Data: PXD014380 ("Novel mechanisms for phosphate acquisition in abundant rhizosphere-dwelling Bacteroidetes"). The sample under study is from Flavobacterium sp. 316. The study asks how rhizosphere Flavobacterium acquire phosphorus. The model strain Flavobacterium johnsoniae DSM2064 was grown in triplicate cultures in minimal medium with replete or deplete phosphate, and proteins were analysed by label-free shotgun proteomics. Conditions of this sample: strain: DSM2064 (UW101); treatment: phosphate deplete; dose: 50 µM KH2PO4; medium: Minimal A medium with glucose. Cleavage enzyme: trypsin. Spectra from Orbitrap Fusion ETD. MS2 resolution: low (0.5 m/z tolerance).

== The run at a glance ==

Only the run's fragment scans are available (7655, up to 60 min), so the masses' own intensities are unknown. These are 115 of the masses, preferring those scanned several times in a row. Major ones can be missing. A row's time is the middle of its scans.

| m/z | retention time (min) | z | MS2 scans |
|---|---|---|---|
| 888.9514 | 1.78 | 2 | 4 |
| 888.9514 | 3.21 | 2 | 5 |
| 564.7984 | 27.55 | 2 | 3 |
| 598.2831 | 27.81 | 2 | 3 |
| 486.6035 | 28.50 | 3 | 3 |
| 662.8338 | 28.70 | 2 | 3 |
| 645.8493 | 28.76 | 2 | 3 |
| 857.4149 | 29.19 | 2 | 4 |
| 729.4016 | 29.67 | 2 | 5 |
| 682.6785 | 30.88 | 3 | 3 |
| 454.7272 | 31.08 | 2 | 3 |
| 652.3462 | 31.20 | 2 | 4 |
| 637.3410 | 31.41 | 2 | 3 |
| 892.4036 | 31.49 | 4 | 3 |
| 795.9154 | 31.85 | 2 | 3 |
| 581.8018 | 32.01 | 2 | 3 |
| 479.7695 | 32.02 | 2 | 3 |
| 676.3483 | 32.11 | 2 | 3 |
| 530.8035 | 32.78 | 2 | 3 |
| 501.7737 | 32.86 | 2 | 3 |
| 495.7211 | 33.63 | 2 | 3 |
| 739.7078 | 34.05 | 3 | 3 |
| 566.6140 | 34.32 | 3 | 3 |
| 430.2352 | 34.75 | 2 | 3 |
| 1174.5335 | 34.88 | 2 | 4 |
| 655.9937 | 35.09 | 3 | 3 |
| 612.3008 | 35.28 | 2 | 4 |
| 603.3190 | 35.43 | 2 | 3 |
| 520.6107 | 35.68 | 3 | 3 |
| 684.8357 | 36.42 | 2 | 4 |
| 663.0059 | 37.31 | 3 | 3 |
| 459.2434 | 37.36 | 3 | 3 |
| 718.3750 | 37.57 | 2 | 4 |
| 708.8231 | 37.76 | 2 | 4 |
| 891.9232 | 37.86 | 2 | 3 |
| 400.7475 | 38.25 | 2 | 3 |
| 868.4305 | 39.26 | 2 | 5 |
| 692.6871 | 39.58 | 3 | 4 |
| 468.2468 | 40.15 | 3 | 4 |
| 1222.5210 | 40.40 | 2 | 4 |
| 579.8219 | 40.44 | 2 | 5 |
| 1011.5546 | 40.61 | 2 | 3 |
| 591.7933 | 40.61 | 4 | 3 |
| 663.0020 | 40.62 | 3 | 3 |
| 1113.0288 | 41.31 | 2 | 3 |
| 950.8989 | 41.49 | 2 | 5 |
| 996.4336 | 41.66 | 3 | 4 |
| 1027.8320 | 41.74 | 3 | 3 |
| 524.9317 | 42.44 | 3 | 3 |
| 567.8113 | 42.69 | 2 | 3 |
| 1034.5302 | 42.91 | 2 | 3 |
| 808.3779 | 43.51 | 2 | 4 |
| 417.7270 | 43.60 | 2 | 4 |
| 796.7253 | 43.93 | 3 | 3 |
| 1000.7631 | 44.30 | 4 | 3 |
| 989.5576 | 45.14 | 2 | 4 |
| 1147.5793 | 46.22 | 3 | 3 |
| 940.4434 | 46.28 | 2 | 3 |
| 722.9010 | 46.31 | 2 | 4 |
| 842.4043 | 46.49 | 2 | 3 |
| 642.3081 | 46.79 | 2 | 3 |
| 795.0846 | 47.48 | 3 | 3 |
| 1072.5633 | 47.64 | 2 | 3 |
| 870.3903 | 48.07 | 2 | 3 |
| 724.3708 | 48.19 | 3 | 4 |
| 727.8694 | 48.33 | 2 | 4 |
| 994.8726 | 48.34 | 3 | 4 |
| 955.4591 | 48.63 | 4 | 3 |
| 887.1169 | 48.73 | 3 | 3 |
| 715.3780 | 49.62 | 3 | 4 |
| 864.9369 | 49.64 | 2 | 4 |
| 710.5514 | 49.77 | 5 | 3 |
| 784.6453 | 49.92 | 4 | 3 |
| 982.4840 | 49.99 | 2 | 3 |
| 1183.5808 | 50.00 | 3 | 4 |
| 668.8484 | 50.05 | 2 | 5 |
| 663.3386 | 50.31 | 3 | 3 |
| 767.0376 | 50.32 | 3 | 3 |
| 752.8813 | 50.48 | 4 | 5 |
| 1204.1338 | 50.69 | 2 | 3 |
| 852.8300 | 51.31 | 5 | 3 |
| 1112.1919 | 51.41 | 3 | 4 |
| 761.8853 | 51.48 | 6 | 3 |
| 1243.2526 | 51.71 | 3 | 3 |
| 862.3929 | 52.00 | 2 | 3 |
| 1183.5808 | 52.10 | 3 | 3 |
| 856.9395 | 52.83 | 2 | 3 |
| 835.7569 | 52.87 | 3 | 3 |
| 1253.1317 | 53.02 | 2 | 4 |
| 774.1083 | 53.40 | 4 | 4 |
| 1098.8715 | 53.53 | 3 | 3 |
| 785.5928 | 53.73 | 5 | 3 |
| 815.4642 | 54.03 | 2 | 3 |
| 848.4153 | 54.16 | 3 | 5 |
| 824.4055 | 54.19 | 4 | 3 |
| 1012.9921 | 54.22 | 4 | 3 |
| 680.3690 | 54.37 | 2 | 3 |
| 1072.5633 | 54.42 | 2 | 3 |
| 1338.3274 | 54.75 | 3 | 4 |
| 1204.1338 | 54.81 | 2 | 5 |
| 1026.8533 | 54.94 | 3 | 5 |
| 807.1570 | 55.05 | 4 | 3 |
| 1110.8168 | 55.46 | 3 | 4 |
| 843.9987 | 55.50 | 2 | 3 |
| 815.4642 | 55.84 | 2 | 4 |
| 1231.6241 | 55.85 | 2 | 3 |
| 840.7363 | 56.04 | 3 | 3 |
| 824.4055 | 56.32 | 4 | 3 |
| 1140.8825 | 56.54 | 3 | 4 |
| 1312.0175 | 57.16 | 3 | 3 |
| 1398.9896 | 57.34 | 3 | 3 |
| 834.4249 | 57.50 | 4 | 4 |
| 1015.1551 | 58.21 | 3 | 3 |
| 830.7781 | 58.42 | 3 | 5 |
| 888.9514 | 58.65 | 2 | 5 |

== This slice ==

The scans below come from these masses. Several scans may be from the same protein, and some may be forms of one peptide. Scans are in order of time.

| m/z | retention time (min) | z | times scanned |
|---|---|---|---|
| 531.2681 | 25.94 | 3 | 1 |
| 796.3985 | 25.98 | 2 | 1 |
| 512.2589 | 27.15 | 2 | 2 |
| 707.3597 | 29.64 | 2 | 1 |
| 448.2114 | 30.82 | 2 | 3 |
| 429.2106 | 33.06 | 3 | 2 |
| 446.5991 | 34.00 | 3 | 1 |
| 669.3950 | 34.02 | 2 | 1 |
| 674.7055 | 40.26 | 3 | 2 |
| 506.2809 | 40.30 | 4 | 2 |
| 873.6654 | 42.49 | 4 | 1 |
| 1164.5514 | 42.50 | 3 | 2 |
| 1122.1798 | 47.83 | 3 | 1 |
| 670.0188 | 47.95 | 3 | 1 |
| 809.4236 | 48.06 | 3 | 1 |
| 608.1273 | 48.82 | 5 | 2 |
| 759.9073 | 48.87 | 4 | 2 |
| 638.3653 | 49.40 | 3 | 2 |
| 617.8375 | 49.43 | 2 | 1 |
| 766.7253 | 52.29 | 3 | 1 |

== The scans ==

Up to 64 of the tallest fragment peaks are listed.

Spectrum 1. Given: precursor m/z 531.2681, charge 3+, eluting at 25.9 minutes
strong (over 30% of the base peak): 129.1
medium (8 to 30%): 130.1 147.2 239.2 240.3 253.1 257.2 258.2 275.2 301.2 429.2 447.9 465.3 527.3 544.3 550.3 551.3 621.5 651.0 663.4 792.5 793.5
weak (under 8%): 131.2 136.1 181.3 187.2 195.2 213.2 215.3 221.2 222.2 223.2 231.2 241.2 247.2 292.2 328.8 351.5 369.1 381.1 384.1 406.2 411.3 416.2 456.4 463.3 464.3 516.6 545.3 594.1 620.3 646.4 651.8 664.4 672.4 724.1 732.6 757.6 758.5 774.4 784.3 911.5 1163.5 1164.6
Identified fragments: 147.2 = y1 +K; 275.2 = y2 +Q; 406.2 = y3 +M; 463.3 = y4 +G; 550.3 = y5 +S; 663.4 = y6 +L; 792.5 = y7 +E; 1163.5 = y10 +DQK; 732.6 = y12++ +YH; 292.2 = b2 +KY; 429.2 = b3 +H; 215.3 = b3++; 544.3 = b4 +D; 672.4 = b5 +Q; 465.3 = b7++ +KE; 129.1 = y1-H2O; 257.2 = y2-H2O; 258.2 = y2-NH3; 774.4 = y7-H2O; 411.3 = b3-H2O; 527.3 = b4-NH3; 911.5 = b7-H2O; 136.1 = immonium Y; 545.3 = b4 isotope; 664.4 = y6 isotope; 1164.6 = y10 isotope
Plausible peptides:
* KYHDQKELSGMQK 0.99

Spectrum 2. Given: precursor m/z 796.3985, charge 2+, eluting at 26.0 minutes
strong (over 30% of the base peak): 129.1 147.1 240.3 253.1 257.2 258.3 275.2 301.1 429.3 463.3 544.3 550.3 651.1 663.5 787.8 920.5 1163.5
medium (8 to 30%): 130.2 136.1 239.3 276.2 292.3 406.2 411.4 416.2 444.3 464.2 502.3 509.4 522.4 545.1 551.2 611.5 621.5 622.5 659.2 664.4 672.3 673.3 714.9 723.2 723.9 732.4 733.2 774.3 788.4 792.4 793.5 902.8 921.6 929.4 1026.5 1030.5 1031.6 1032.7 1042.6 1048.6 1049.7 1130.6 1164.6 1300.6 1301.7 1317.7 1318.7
Same neutral mass as scan 1, in a different charge state and at about the same time. Recurring here: that scan's y2, y3, y4, y5, y6, y7, y10 and y12++.
Identified fragments: 147.1 = y1 +K; 275.2 = y2 +Q; 406.2 = y3 +M; 463.3 = y4 +G; 550.3 = y5 +S; 663.5 = y6 +L; 792.4 = y7 +E; 920.5 = y8 +K; 1048.6 = y9 +Q; 1163.5 = y10 +D; 1300.6 = y11 +H; 651.1 = y11++; 732.4 = y12++ +Y; 292.3 = b2 +KY; 429.3 = b3 +H; 544.3 = b4 +D; 672.3 = b5 +Q; 929.4 = b7 +KE; 1042.6 = b8 +L; 1317.7 = b11 +SGM; 129.1 = y1-H2O; 257.2 = y2-H2O; 1030.5 = y9-H2O; 787.8 = parent-H2O++; 136.1 = immonium Y; 464.2 = y4 isotope; 545.1 = b4 isotope; 551.2 = y5 isotope; 664.4 = y6 isotope; 921.6 = y8 isotope; 1049.7 = y9 isotope; 1164.6 = y10 isotope; 1318.7 = b11 isotope
Plausible peptides:
* KYHDQKELSGMQK 0.99

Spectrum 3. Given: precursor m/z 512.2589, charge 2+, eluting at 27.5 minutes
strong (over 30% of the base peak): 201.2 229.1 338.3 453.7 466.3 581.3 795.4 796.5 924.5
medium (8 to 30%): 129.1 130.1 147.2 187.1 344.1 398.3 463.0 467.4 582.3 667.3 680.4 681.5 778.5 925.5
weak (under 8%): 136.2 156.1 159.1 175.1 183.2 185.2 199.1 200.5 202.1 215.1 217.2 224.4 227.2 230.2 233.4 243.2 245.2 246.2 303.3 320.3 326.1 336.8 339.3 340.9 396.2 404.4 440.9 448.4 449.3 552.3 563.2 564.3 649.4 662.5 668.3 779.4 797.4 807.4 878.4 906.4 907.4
Identified fragments: 147.2 = y1 +K; 303.3 = y2 +R; 466.3 = y3 +Y; 581.3 = y4 +D; 680.4 = y5 +V; 795.4 = y6 +D; 398.3 = y6++; 924.5 = y7 +E; 463.0 = y7++; 229.1 = b2 +VE; 344.1 = b3 +D; 129.1 = y1-H2O; 448.4 = y3-H2O; 449.3 = y3-NH3; 662.5 = y5-H2O; 778.5 = y6-NH3; 906.4 = y7-H2O; 326.1 = b3-H2O; 201.2 = a2; 136.2 = immonium Y; 467.4 = y3 isotope; 582.3 = y4 isotope; 681.5 = y5 isotope; 779.4 = y6-NH3 isotope; 796.5 = y6 isotope; 925.5 = y7 isotope
Plausible peptides:
* VEDVDYRK 0.99

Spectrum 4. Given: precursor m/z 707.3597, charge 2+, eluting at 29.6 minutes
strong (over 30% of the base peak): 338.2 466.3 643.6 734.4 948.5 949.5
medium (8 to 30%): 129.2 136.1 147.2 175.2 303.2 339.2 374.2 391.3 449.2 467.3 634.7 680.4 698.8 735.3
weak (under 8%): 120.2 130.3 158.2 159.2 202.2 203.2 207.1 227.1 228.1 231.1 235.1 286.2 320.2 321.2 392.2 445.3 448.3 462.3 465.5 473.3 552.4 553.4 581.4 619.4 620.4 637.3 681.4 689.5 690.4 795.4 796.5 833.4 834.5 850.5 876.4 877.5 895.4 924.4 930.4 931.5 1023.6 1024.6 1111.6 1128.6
Relative to scan 3, this peptide measures about 390.20 Da heavier. The peaks in common include scan 3's y1, y2, y3, y4, y5, y6 and y7. Shifted by that mass: that scan's b2 to 619.4 (b5 here), b3 to 734.4 (b6 here).
Identified fragments: 147.2 = y1 +K; 303.2 = y2 +R; 466.3 = y3 +Y; 581.4 = y4 +D; 680.4 = y5 +V; 795.4 = y6 +D; 924.4 = y7 +E; 1023.6 = y8 +V; 235.1 = b2 +FS; 391.3 = b3 +R; 619.4 = b5 +VE; 734.4 = b6 +D; 833.4 = b7 +V; 948.5 = b8 +D; 1111.6 = b9 +Y; 634.7 = b10++ +R; 129.2 = y1-H2O; 286.2 = y2-NH3; 448.3 = y3-H2O; 449.2 = y3-NH3; 374.2 = b3-NH3; 473.3 = b4-NH3; 930.4 = b8-H2O; 207.1 = a2; 462.3 = a4; 136.1 = immonium Y; 392.2 = b3 isotope; 467.3 = y3 isotope; 681.4 = y5 isotope; 735.3 = b6 isotope; 834.5 = b7 isotope; 949.5 = b8 isotope; 1024.6 = y8 isotope
Plausible peptides:
* FSRVEDVDYRK 0.99

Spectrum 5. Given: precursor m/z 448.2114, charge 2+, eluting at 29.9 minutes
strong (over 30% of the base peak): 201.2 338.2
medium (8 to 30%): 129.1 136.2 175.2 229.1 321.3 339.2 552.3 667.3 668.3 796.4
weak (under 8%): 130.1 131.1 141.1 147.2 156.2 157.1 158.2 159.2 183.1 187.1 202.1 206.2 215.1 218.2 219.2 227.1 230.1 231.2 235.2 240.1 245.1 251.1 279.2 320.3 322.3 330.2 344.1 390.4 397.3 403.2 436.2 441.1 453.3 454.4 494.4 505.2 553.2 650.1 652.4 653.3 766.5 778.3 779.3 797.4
Against scan 3, the neutral mass is about 128.10 Da lighter. The peaks in common include that scan's b2 and b3. Shifted by that mass: scan 3's y2 to 175.2 (y1 here), y3 to 338.2 (y2 here), y4 to 453.3 (y3 here), y5 to 552.3 (y4 here), y6 to 667.3 (y5 here).
Identified fragments: 175.2 = y1 +R; 338.2 = y2 +Y; 453.3 = y3 +D; 552.3 = y4 +V; 667.3 = y5 +D; 796.4 = y6 +E; 229.1 = b2 +VE; 344.1 = b3 +D; 158.2 = y1-NH3; 320.3 = y2-H2O; 436.2 = y3-NH3; 778.3 = y6-H2O; 201.2 = a2; 136.2 = immonium Y; 454.4 = y3 isotope; 553.2 = y4 isotope; 668.3 = y5 isotope; 797.4 = y6 isotope
Plausible peptides:
* VEDVDYR 0.99

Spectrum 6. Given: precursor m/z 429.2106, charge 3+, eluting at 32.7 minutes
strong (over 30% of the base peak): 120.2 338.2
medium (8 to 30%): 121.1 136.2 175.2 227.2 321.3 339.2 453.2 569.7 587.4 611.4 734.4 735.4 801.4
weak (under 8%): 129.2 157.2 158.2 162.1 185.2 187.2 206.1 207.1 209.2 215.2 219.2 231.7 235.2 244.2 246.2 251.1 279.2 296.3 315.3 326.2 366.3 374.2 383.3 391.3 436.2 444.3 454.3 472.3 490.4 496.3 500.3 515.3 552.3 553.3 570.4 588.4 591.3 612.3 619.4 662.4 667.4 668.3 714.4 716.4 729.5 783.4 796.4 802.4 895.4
Compared with scan 4, the neutral mass is about 128.09 Da lighter. Shared peaks include that scan's b2, b3, b5 and b6. Moved by the same mass: scan 4's y2 to 175.2 (y1 here), y3 to 338.2 (y2 here), y4 to 453.2 (y3 here), y5 to 552.3 (y4 here), y6 to 667.4 (y5 here).
Identified fragments: 175.2 = y1 +R; 338.2 = y2 +Y; 453.2 = y3 +D; 227.2 = y3++; 552.3 = y4 +V; 667.4 = y5 +D; 796.4 = y6 +E; 895.4 = y7 +V; 569.7 = y9++ +SR; 235.2 = b2 +FS; 391.3 = b3 +R; 490.4 = b4 +V; 619.4 = b5 +E; 734.4 = b6 +D; 157.2 = y1-H2O; 158.2 = y1-NH3; 321.3 = y2-NH3; 436.2 = y3-NH3; 472.3 = b4-H2O; 716.4 = b6-H2O; 120.2 = immonium F; 136.2 = immonium Y; 454.3 = y3 isotope; 553.3 = y4 isotope; 668.3 = y5 isotope; 735.4 = b6 isotope
Plausible peptides:
* FSRVEDVDYR 0.99

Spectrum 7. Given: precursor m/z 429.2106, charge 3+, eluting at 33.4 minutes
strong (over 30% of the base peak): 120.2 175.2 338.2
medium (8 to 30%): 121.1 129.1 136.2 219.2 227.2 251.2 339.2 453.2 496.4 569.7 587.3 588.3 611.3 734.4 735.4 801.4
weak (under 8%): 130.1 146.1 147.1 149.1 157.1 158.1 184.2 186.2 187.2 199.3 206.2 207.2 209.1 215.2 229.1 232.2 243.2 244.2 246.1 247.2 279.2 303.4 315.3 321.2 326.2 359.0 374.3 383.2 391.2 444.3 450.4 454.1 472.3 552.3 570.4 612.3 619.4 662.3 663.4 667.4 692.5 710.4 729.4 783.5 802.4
The same precursor as scan 6. Shared peaks include scan 6's b6, y1, y2, y3, y3++, y4, y5 and y9++.
Identified fragments: 175.2 = y1 +R; 338.2 = y2 +Y; 453.2 = y3 +D; 227.2 = y3++; 552.3 = y4 +V; 667.4 = y5 +D; 569.7 = y9++; 391.2 = b3 +FSR; 619.4 = b5 +VE; 734.4 = b6 +D; 157.1 = y1-H2O; 158.1 = y1-NH3; 321.2 = y2-NH3; 472.3 = b4-H2O; 120.2 = immonium F; 136.2 = immonium Y; 454.1 = y3 isotope; 735.4 = b6 isotope
Plausible peptides:
* FSRVEDVDYR 0.99

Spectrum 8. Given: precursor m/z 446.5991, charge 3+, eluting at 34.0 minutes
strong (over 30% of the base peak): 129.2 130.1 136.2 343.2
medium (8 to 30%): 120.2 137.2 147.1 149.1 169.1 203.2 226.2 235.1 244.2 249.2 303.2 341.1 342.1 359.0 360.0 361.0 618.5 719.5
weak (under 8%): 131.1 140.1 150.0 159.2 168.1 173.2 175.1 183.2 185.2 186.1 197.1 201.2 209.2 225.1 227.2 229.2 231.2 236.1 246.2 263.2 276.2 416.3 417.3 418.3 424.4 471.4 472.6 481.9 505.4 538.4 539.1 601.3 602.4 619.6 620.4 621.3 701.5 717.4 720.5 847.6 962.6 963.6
Identified fragments: 147.1 = y1 +K; 246.2 = y2 +V; 343.2 = y3 +P; 471.4 = y4 +K; 618.5 = y5 +F; 719.5 = y6 +T; 847.6 = y7 +K; 424.4 = y7++; 962.6 = y8 +D; 481.9 = y8++; 263.2 = b2 +VY; 361.0 = b6++; 129.2 = y1-H2O; 130.1 = y1-NH3; 229.2 = y2-NH3; 701.5 = y6-H2O; 235.1 = a2; 120.2 = immonium F; 136.2 = immonium Y; 619.6 = y5 isotope; 963.6 = y8 isotope
Plausible peptides:
* VYLDKTFKPVK 0.99

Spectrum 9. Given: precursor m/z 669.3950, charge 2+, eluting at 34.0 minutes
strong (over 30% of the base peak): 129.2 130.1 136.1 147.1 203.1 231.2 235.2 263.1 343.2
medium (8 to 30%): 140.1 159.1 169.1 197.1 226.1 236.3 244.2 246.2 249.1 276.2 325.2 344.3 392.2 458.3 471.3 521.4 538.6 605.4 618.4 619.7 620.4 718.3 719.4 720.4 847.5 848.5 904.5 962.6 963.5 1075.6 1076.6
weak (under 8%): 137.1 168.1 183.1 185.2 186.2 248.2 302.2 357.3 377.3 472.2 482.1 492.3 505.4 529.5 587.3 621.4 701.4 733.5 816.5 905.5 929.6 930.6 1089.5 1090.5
The same neutral mass as scan 8, at another charge and at about the same time. Shared peaks include scan 8's y1, y2, y3, y4, y5, y6, y7 and y8.
Identified fragments: 147.1 = y1 +K; 246.2 = y2 +V; 343.2 = y3 +P; 471.3 = y4 +K; 618.4 = y5 +F; 719.4 = y6 +T; 847.5 = y7 +K; 962.6 = y8 +D; 1075.6 = y9 +L; 538.6 = y9++; 263.1 = b2 +VY; 720.4 = b6; 129.2 = y1-H2O; 325.2 = y3-H2O; 701.4 = y6-H2O; 235.2 = a2; 136.1 = immonium Y; 848.5 = y7 isotope; 963.5 = y8 isotope
Plausible peptides:
* VYLDKTFKPVK 0.99

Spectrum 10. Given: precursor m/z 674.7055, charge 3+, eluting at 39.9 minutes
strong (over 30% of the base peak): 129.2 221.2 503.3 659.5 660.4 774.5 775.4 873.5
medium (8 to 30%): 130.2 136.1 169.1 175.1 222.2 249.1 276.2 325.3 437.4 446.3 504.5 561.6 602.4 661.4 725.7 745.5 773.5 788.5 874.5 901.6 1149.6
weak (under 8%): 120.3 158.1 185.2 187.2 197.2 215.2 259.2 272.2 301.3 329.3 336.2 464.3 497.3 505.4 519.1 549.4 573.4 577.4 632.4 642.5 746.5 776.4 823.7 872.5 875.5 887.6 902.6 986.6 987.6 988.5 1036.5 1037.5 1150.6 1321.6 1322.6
Identified fragments: 175.1 = y1 +R; 276.2 = y2 +T; 446.3 = y4 +GL; 503.3 = y5 +G; 602.4 = y6 +V; 659.5 = y7 +G; 774.5 = y8 +D; 986.6 = y10 +IV; 1321.6 = y13 +GDY; 725.7 = y14++ +K; 823.7 = y16++ +PV; 887.6 = y17++ +K; 249.1 = b2 +TF; 573.4 = b5 +KPV; 1036.5 = b9; 158.1 = y1-NH3; 259.2 = y2-NH3; 642.5 = y7-NH3; 221.2 = a2; 437.4 = y9++ or b8++; 873.5 = y9 or b8; 1149.6 = y11 or b10; 136.1 = immonium Y; 504.5 = y5 isotope; 660.4 = y7 isotope; 775.4 = y8 isotope; 1037.5 = b9 isotope; 1322.6 = y13 isotope
Plausible peptides:
* TFKPVKGDYIVDGVGGLTR 0.99

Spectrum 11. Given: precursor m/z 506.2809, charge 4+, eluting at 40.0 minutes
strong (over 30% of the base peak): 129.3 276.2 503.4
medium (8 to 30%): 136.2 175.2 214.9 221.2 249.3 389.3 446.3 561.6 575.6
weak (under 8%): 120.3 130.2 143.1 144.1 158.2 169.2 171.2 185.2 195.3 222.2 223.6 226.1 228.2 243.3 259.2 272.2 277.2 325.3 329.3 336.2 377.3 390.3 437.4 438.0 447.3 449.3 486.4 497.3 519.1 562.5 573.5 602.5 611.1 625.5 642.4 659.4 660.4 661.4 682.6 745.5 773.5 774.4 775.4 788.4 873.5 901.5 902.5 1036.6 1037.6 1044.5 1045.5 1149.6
Same neutral mass as scan 10, in a different charge state and at about the same time. The peaks in common include that scan's b9, y1, y2, y4, y5, y6, y7 and y8.
Identified fragments: 175.2 = y1 +R; 276.2 = y2 +T; 389.3 = y3 +L; 446.3 = y4 +G; 503.4 = y5 +G; 602.5 = y6 +V; 659.4 = y7 +G; 774.4 = y8 +D; 249.3 = b2 +TF; 377.3 = b3 +K; 573.5 = b5 +PV; 1036.6 = b9; 682.6 = b12++ +IVD; 158.2 = y1-NH3; 259.2 = y2-NH3; 642.4 = y7-NH3; 221.2 = a2; 575.6 = y11++ or b10++; 136.2 = immonium Y; 390.3 = y3 isotope; 447.3 = y4 isotope; 775.4 = y8 isotope
Plausible peptides:
* TFKPVKGDYIVDGVGGLTR 0.99

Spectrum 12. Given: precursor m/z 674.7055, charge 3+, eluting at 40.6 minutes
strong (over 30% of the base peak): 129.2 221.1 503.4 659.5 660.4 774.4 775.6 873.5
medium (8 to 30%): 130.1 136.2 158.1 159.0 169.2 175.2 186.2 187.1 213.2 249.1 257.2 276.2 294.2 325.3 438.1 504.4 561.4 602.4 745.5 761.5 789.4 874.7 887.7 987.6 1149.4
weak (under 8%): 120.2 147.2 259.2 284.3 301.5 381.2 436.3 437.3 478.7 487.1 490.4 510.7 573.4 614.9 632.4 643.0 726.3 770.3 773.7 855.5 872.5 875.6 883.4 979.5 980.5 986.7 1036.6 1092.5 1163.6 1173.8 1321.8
Same precursor as scan 10. Recurring here: scan 10's y2, y5, y6, y7, y8, y10, y13 and y17++.
Identified fragments: 175.2 = y1 +R; 276.2 = y2 +T; 503.4 = y5 +GGL; 602.4 = y6 +V; 659.5 = y7 +G; 774.4 = y8 +D; 986.7 = y10 +IV; 1321.8 = y13 +GDY; 887.7 = y17++; 249.1 = b2 +TF; 573.4 = b5 +KPV; 1036.6 = b9; 789.4 = b15++; 158.1 = y1-NH3; 259.2 = y2-NH3; 221.1 = a2; 873.5 = y9 or b8; 120.2 = immonium F; 136.2 = immonium Y; 504.4 = y5 isotope; 775.6 = y8 isotope
Plausible peptides:
* TFKPVKGDYIVDGVGGLTR 0.99

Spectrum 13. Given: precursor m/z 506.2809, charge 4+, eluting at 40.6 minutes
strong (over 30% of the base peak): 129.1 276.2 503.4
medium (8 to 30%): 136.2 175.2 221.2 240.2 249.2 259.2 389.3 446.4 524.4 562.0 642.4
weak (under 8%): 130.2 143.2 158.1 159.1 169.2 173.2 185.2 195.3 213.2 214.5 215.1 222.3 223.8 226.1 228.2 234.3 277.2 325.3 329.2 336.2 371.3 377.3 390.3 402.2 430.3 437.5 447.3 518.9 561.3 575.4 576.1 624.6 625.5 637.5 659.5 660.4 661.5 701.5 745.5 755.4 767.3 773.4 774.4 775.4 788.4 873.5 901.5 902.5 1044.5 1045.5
The same precursor as scan 11. Recurring here: scan 11's b2, b3, y1, y2, y3, y4, y5 and y7.
Identified fragments: 175.2 = y1 +R; 276.2 = y2 +T; 389.3 = y3 +L; 446.4 = y4 +G; 503.4 = y5 +G; 659.5 = y7 +GV; 249.2 = b2 +TF; 377.3 = b3 +K; 701.5 = b6 +PVK; 518.9 = b9++ +GDY; 158.1 = y1-NH3; 259.2 = y2-NH3; 371.3 = y3-H2O; 642.4 = y7-NH3; 221.2 = a2; 136.2 = immonium Y; 390.3 = y3 isotope; 447.3 = y4 isotope
Plausible peptides:
* TFKPVKGDYIVDGVGGLTR 0.99

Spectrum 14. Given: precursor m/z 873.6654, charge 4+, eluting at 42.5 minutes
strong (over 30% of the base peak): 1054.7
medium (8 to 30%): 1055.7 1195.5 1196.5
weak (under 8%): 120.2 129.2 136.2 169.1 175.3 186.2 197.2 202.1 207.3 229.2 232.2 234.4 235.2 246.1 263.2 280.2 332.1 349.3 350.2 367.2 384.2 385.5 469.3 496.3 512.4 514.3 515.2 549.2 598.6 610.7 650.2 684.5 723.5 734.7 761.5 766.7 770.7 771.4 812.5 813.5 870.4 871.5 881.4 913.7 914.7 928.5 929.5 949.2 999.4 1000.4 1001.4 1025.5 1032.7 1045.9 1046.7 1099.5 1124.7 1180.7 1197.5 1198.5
Identified fragments: 175.3 = y1 +R; 232.2 = y2 +G; 549.2 = y4 +MW; 870.4 = y7 +GYT; 999.4 = y8 +E; 1195.5 = y10 +PV; 598.6 = y10++; 684.5 = b12++; 770.7 = b14++ +TA; 913.7 = b17++ +TGQ; 949.2 = b18++ +A; 169.1 = b2-NH3; 120.2 = immonium F; 136.2 = immonium Y; 871.5 = y7 isotope; 1196.5 = y10 isotope
Plausible peptides:
* KGSASNNREIYFTATGQATNNAPVEGYTMWGR 0.99

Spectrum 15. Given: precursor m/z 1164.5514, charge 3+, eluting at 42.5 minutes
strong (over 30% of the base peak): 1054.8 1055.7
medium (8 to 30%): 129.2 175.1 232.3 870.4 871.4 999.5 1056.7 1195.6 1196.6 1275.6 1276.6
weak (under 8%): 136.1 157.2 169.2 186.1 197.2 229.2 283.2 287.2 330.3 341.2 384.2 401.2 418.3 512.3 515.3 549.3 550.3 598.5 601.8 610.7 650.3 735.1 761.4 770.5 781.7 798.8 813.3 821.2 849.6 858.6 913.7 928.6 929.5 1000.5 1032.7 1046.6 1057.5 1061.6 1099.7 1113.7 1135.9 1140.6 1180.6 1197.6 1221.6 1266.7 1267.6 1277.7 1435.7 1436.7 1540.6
Same neutral mass as scan 14, in a different charge state and at about the same time. Recurring here: that scan's b14++, b17++, y1, y2, y4, y7, y8 and y10.
Identified fragments: 175.1 = y1 +R; 232.3 = y2 +G; 418.3 = y3 +W; 549.3 = y4 +M; 650.3 = y5 +T; 813.3 = y6 +Y; 870.4 = y7 +G; 999.5 = y8 +E; 1195.6 = y10 +PV; 1266.7 = y11 +A; 186.1 = b2 +KG; 330.3 = b7++; 735.1 = b13++; 770.5 = b14++ +A; 849.6 = b16++ +TG; 913.7 = b17++ +Q; 1113.7 = b21++; 157.2 = y1-H2O; 401.2 = y3-NH3; 1054.8 = y20-NH3++; 169.2 = b2-NH3; 136.1 = immonium Y; 871.4 = y7 isotope; 1000.5 = y8 isotope; 1196.6 = y10 isotope
Plausible peptides:
* KGSASNNREIYFTATGQATNNAPVEGYTMWGR 0.99

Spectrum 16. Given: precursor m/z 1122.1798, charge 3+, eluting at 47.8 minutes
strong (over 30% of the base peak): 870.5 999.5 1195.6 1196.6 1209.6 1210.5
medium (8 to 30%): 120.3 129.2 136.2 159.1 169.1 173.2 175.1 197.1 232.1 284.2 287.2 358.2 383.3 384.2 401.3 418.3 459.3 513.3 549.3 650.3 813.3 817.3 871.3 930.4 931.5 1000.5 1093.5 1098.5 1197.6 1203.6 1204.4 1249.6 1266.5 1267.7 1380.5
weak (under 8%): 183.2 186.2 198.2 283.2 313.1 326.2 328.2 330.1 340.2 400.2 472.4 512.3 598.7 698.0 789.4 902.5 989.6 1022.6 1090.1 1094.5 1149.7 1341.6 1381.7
Compared with scan 15, this peptide measures about 127.11 Da lighter. The peaks in common include that scan's y3, y4, y5, y6, y7, y8, y10 and y11.
Identified fragments: 175.1 = y1 +R; 232.1 = y2 +G; 418.3 = y3 +W; 549.3 = y4 +M; 650.3 = y5 +T; 813.3 = y6 +Y; 870.5 = y7 +G; 999.5 = y8 +E; 1098.5 = y9 +V; 1195.6 = y10 +P; 1266.5 = y11 +A; 1380.5 = y12 +N; 817.3 = b8; 930.4 = b9 +I; 1093.5 = b10 +Y; 1341.6 = b12 +FT; 401.3 = y3-NH3; 1249.6 = y11-NH3; 136.2 = immonium Y; 159.1 = immonium W; 871.3 = y7 isotope; 931.5 = b9 isotope; 1000.5 = y8 isotope; 1094.5 = b10 isotope; 1196.6 = y10 isotope; 1267.7 = y11 isotope; 1381.7 = y12 isotope
Plausible peptides:
* GSASNN(deam)REIYFTATGQATNNAPVEGYTMWGR 0.55
* GSASN(deam)NREIYFTATGQATNNAPVEGYTMWGR 0.40

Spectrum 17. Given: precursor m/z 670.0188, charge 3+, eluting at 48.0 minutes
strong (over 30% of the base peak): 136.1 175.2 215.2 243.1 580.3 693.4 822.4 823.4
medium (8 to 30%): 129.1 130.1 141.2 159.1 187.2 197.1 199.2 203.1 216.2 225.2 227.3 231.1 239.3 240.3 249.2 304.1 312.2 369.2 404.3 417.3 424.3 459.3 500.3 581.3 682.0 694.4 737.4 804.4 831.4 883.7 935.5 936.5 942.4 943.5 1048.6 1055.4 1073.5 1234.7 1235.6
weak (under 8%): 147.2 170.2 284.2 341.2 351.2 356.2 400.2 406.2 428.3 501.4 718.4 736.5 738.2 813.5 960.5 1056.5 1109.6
Identified fragments: 175.2 = y1 +R; 304.1 = y2 +E; 417.3 = y3 +I; 580.3 = y4 +Y; 693.4 = y5 +L; 822.4 = y6 +E; 935.5 = y7 +L; 1048.6 = y8 +L; 1234.7 = y10 +GE; 682.0 = y11++ +K; 883.7 = y15++; 243.1 = b2 +EL; 831.4 = b8; 960.5 = b9 +E; 1073.5 = b10 +L; 400.2 = y3-NH3; 804.4 = y6-H2O; 225.2 = b2-H2O; 312.2 = b3-H2O; 369.2 = b4-H2O; 500.3 = b5-H2O; 813.5 = b8-H2O; 942.4 = b9-H2O; 215.2 = a2; 136.1 = immonium Y; 581.3 = y4 isotope; 694.4 = y5 isotope; 823.4 = y6 isotope; 943.5 = b9-H2O isotope; 1235.6 = y10 isotope
Plausible peptides:
* ELSGMQKGELLELYIER 0.99

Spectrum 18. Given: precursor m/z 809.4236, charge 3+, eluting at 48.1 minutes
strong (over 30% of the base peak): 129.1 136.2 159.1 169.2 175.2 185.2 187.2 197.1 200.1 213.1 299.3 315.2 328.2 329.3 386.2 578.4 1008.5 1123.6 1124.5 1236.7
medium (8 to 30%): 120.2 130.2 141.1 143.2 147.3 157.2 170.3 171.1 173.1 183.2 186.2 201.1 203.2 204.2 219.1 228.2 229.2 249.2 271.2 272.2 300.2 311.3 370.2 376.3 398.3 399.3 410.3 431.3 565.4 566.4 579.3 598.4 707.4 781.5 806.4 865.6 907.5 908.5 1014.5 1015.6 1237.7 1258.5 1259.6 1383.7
Identified fragments: 147.3 = y1 +K; 431.3 = y3 +QR; 578.4 = y4 +F; 707.4 = y5 +E; 806.4 = y6 +V; 907.5 = y7 +T; 1008.5 = y8 +T; 1123.6 = y9 +D; 1236.7 = y10 +L; 1383.7 = y11 +F; 865.6 = y15++; 1014.5 = y18++ +QAV; 213.1 = b2 +VL; 328.2 = b3 +D; 399.3 = b4 +A; 598.4 = b6 +QA; 129.1 = y1-H2O; 185.2 = a2; 120.2 = immonium F; 908.5 = y7 isotope; 1124.5 = y9 isotope; 1237.7 = y10 isotope
Plausible peptides:
* VLDAQAVGTSTFLDTTVEFQRK 0.99

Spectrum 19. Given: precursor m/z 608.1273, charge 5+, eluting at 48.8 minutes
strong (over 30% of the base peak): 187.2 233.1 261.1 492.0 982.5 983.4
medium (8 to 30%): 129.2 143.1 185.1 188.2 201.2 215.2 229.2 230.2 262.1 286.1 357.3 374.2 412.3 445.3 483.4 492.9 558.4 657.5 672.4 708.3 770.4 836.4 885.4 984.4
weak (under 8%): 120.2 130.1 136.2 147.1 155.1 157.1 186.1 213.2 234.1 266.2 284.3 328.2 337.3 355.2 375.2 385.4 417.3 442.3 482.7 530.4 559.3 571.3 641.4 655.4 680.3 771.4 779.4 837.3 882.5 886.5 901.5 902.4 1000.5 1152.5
Identified fragments: 147.1 = y1 +K; 412.3 = y3 +HK; 655.4 = y5 +NE; 328.2 = y5++; 770.4 = y6 +D; 885.4 = y7 +D; 982.5 = y8 +P; 492.0 = y8++; 1152.5 = y10 +GI; 215.2 = b2 +TL; 641.4 = b6-H2O; 187.2 = a2; 284.3 = a3; 129.2 = y1-H2O or y2-H2O++; 136.2 = immonium Y; 771.4 = y6 isotope; 983.4 = y8 isotope
Plausible peptides:
* TLPYIALVTKPGVTMADLGIPDDNEHKK 0.90

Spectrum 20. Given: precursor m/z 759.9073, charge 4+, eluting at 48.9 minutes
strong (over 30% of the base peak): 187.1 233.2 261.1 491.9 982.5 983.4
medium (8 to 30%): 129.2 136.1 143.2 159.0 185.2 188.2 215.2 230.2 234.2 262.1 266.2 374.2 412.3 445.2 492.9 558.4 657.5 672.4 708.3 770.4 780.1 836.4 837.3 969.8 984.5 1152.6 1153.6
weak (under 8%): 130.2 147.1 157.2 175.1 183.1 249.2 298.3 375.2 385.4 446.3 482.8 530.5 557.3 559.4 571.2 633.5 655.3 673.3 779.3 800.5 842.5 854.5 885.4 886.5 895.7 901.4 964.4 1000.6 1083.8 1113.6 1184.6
The same neutral mass as scan 19, at another charge and at about the same time. The peaks in common include that scan's y1, y3, y5, y6, y7, y8, y8++ and y10.
Identified fragments: 147.1 = y1 +K; 412.3 = y3 +HK; 655.3 = y5 +NE; 770.4 = y6 +D; 885.4 = y7 +D; 982.5 = y8 +P; 491.9 = y8++; 1152.6 = y10 +GI; 633.5 = y11++ +L; 842.5 = y15++; 215.2 = b2 +TL; 129.2 = y1-H2O; 187.1 = a2; 136.1 = immonium Y; 983.4 = y8 isotope; 1153.6 = y10 isotope
Plausible peptides:
* TLPYIALVTKPGVTMADLGIPDDNEHKK 0.90

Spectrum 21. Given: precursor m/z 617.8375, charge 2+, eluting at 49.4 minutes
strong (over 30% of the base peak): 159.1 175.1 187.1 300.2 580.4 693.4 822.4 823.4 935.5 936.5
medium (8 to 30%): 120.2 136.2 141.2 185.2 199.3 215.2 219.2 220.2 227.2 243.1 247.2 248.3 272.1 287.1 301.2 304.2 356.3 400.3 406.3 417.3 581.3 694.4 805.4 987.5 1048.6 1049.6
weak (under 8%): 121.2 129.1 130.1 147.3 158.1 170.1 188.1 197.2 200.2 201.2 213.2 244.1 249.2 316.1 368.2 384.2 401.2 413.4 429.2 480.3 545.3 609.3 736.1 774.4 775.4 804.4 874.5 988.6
Compared with scan 17, the neutral mass is about 773.37 Da lighter. The peaks in common include that scan's y1, y2, y3, y4, y5, y6, y7 and y8. Moved by the same mass: that scan's b9 to 187.1 (b2 here), b10 to 300.2 (b3 here).
Identified fragments: 175.1 = y1 +R; 304.2 = y2 +E; 417.3 = y3 +I; 580.4 = y4 +Y; 693.4 = y5 +L; 822.4 = y6 +E; 935.5 = y7 +L; 1048.6 = y8 +L; 187.1 = b2 +GE; 300.2 = b3 +L; 413.4 = b4 +L; 158.1 = y1-NH3; 287.1 = y2-NH3; 400.3 = y3-NH3; 804.4 = y6-H2O; 805.4 = y6-NH3; 170.1 = b2-NH3; 159.1 = a2; 272.1 = a3; 136.2 = immonium Y; 581.3 = y4 isotope; 694.4 = y5 isotope; 823.4 = y6 isotope; 936.5 = y7 isotope; 1049.6 = y8 isotope
Plausible peptides:
* GELLELYIER 0.99

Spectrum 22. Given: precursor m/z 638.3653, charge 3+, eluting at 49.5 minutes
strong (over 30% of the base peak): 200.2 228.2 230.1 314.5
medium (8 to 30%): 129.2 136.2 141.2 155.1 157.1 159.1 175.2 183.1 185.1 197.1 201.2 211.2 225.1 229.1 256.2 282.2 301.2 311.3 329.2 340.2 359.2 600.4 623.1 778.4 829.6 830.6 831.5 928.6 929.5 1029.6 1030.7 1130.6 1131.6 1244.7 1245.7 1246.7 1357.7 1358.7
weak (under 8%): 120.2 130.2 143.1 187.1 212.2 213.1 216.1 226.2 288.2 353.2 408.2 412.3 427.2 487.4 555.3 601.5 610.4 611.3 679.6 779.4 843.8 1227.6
Identified fragments: 175.2 = y1 +R; 288.2 = y2 +I; 359.2 = y3 +A; 487.4 = y4 +K; 600.4 = y5 +L; 829.6 = y7 +ND; 928.6 = y8 +V; 1029.6 = y9 +T; 1130.6 = y10 +T; 1244.7 = y11 +N; 623.1 = y11++; 1357.7 = y12 +I; 679.6 = y12++; 843.8 = y16++; 228.2 = b2 +NL; 329.2 = b3 +T; 778.4 = b15++; 157.1 = y1-H2O; 1227.6 = y11-NH3; 211.2 = b2-NH3; 311.3 = b3-H2O; 200.2 = a2; 301.2 = a3; 601.5 = y5 isotope; 830.6 = y7 isotope; 929.5 = y8 isotope; 1131.6 = y10 isotope; 1245.7 = y11 isotope; 1358.7 = y12 isotope
Plausible peptides:
* NLTGAVINTTVNDLKAIR 0.99

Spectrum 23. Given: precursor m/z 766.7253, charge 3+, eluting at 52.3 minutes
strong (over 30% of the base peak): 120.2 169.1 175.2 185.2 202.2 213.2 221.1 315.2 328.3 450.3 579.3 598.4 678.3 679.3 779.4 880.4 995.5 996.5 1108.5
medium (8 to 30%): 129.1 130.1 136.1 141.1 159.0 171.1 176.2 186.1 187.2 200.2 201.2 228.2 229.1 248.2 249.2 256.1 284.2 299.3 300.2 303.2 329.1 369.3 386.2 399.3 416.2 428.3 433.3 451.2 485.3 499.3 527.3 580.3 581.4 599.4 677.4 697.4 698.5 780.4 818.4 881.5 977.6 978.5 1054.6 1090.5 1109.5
Compared with scan 18, the neutral mass is about 128.09 Da lighter. Shared peaks include that scan's b2, b3, b4 and b6. Shifted by that mass: scan 18's y3 to 303.2 (y2 here), y4 to 450.3 (y3 here), y5 to 579.3 (y4 here), y6 to 678.3 (y5 here), y7 to 779.4 (y6 here).
Identified fragments: 175.2 = y1 +R; 303.2 = y2 +Q; 450.3 = y3 +F; 579.3 = y4 +E; 678.3 = y5 +V; 779.4 = y6 +T; 880.4 = y7 +T; 995.5 = y8 +D; 1108.5 = y9 +L; 213.2 = b2 +VL; 328.3 = b3 +D; 399.3 = b4 +A; 527.3 = b5 +Q; 598.4 = b6 +A; 697.4 = b7 +V; 433.3 = y3-NH3; 1090.5 = y9-H2O; 185.2 = a2; 300.2 = a3; 499.3 = a5; 120.2 = immonium F; 451.2 = y3 isotope; 599.4 = b6 isotope; 679.3 = y5 isotope; 780.4 = y6 isotope; 881.5 = y7 isotope; 996.5 = y8 isotope; 1109.5 = y9 isotope
Plausible peptides:
* VLDAQAVGTSTFLDTTVEFQR 0.99

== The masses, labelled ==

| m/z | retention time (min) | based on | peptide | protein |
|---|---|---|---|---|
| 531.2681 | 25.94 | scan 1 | KYHDQKELSGMQK | Uncharacterized protein (A0A1G5C2L7) |
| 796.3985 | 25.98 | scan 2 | KYHDQKELSGMQK | Uncharacterized protein (A0A1G5C2L7) |
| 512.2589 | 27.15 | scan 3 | VEDVDYRK | Lipoprotein (A0A444VUB9) |
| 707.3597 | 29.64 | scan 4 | FSRVEDVDYRK | Lipoprotein (A0A444VUB9) |
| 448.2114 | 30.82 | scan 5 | VEDVDYR | Lipoprotein (A0A444VUB9) |
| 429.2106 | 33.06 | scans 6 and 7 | FSRVEDVDYR | Lipoprotein (A0A444VUB9) |
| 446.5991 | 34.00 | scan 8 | VYLDKTFKPVK | Lipoprotein (A0A444VUB9) |
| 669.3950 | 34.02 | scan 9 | VYLDKTFKPVK | Lipoprotein (A0A444VUB9) |
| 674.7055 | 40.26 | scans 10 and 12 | TFKPVKGDYIVDGVGGLTR | Lipoprotein (A0A444VUB9) |
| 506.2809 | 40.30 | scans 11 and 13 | TFKPVKGDYIVDGVGGLTR | Lipoprotein (A0A444VUB9) |
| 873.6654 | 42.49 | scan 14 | KGSASNNREIYFTATGQATNNAPVEGYTMWGR | Lipoprotein (A0A444VUB9) |
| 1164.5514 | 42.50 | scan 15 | KGSASNNREIYFTATGQATNNAPVEGYTMWGR | Lipoprotein (A0A444VUB9) |
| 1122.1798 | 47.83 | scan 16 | GSASNN(deam)REIYFTATGQATNNAPVEGYTMWGR (site uncertain) | Lipoprotein (A0A444VUB9) |
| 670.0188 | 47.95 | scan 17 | ELSGMQKGELLELYIER | Uncharacterized protein (A0A1G5C2L7) |
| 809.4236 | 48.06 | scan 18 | VLDAQAVGTSTFLDTTVEFQRK | Uncharacterized protein (A0A1G5C2L7) |
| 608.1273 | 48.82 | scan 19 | TLPYIALVTKPGVTMADLGIPDDNEHKK | Uncharacterized protein (A0A1G5C2L7) |
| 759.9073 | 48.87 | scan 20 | TLPYIALVTKPGVTMADLGIPDDNEHKK | Uncharacterized protein (A0A1G5C2L7) |
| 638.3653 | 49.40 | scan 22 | NLTGAVINTTVNDLKAIR | Lipoprotein (A0A444VUB9) |
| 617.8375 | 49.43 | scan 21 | GELLELYIER | Uncharacterized protein (A0A1G5C2L7) |
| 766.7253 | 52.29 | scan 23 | VLDAQAVGTSTFLDTTVEFQR | Uncharacterized protein (A0A1G5C2L7) |

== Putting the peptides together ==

- Scans 1, 2, 17, 18, 19, 20, 21 and 23: 6 peptides of Uncharacterized protein (BB050_01623, A0A1G5C2L7, Flavobacterium anhuiense). These scans cover residues 39-61 and 68-117 of its 150 residues.
- Scans 3, 4, 5, 6, 7, 8, 9, 10, 11, 12, 13, 14, 15, 16 and 22: 9 peptides of Lipoprotein (NU08_3932, A0A444VUB9, Flavobacterium anhuiense). These scans cover residues 111-134 and 274-333 of its 492 residues.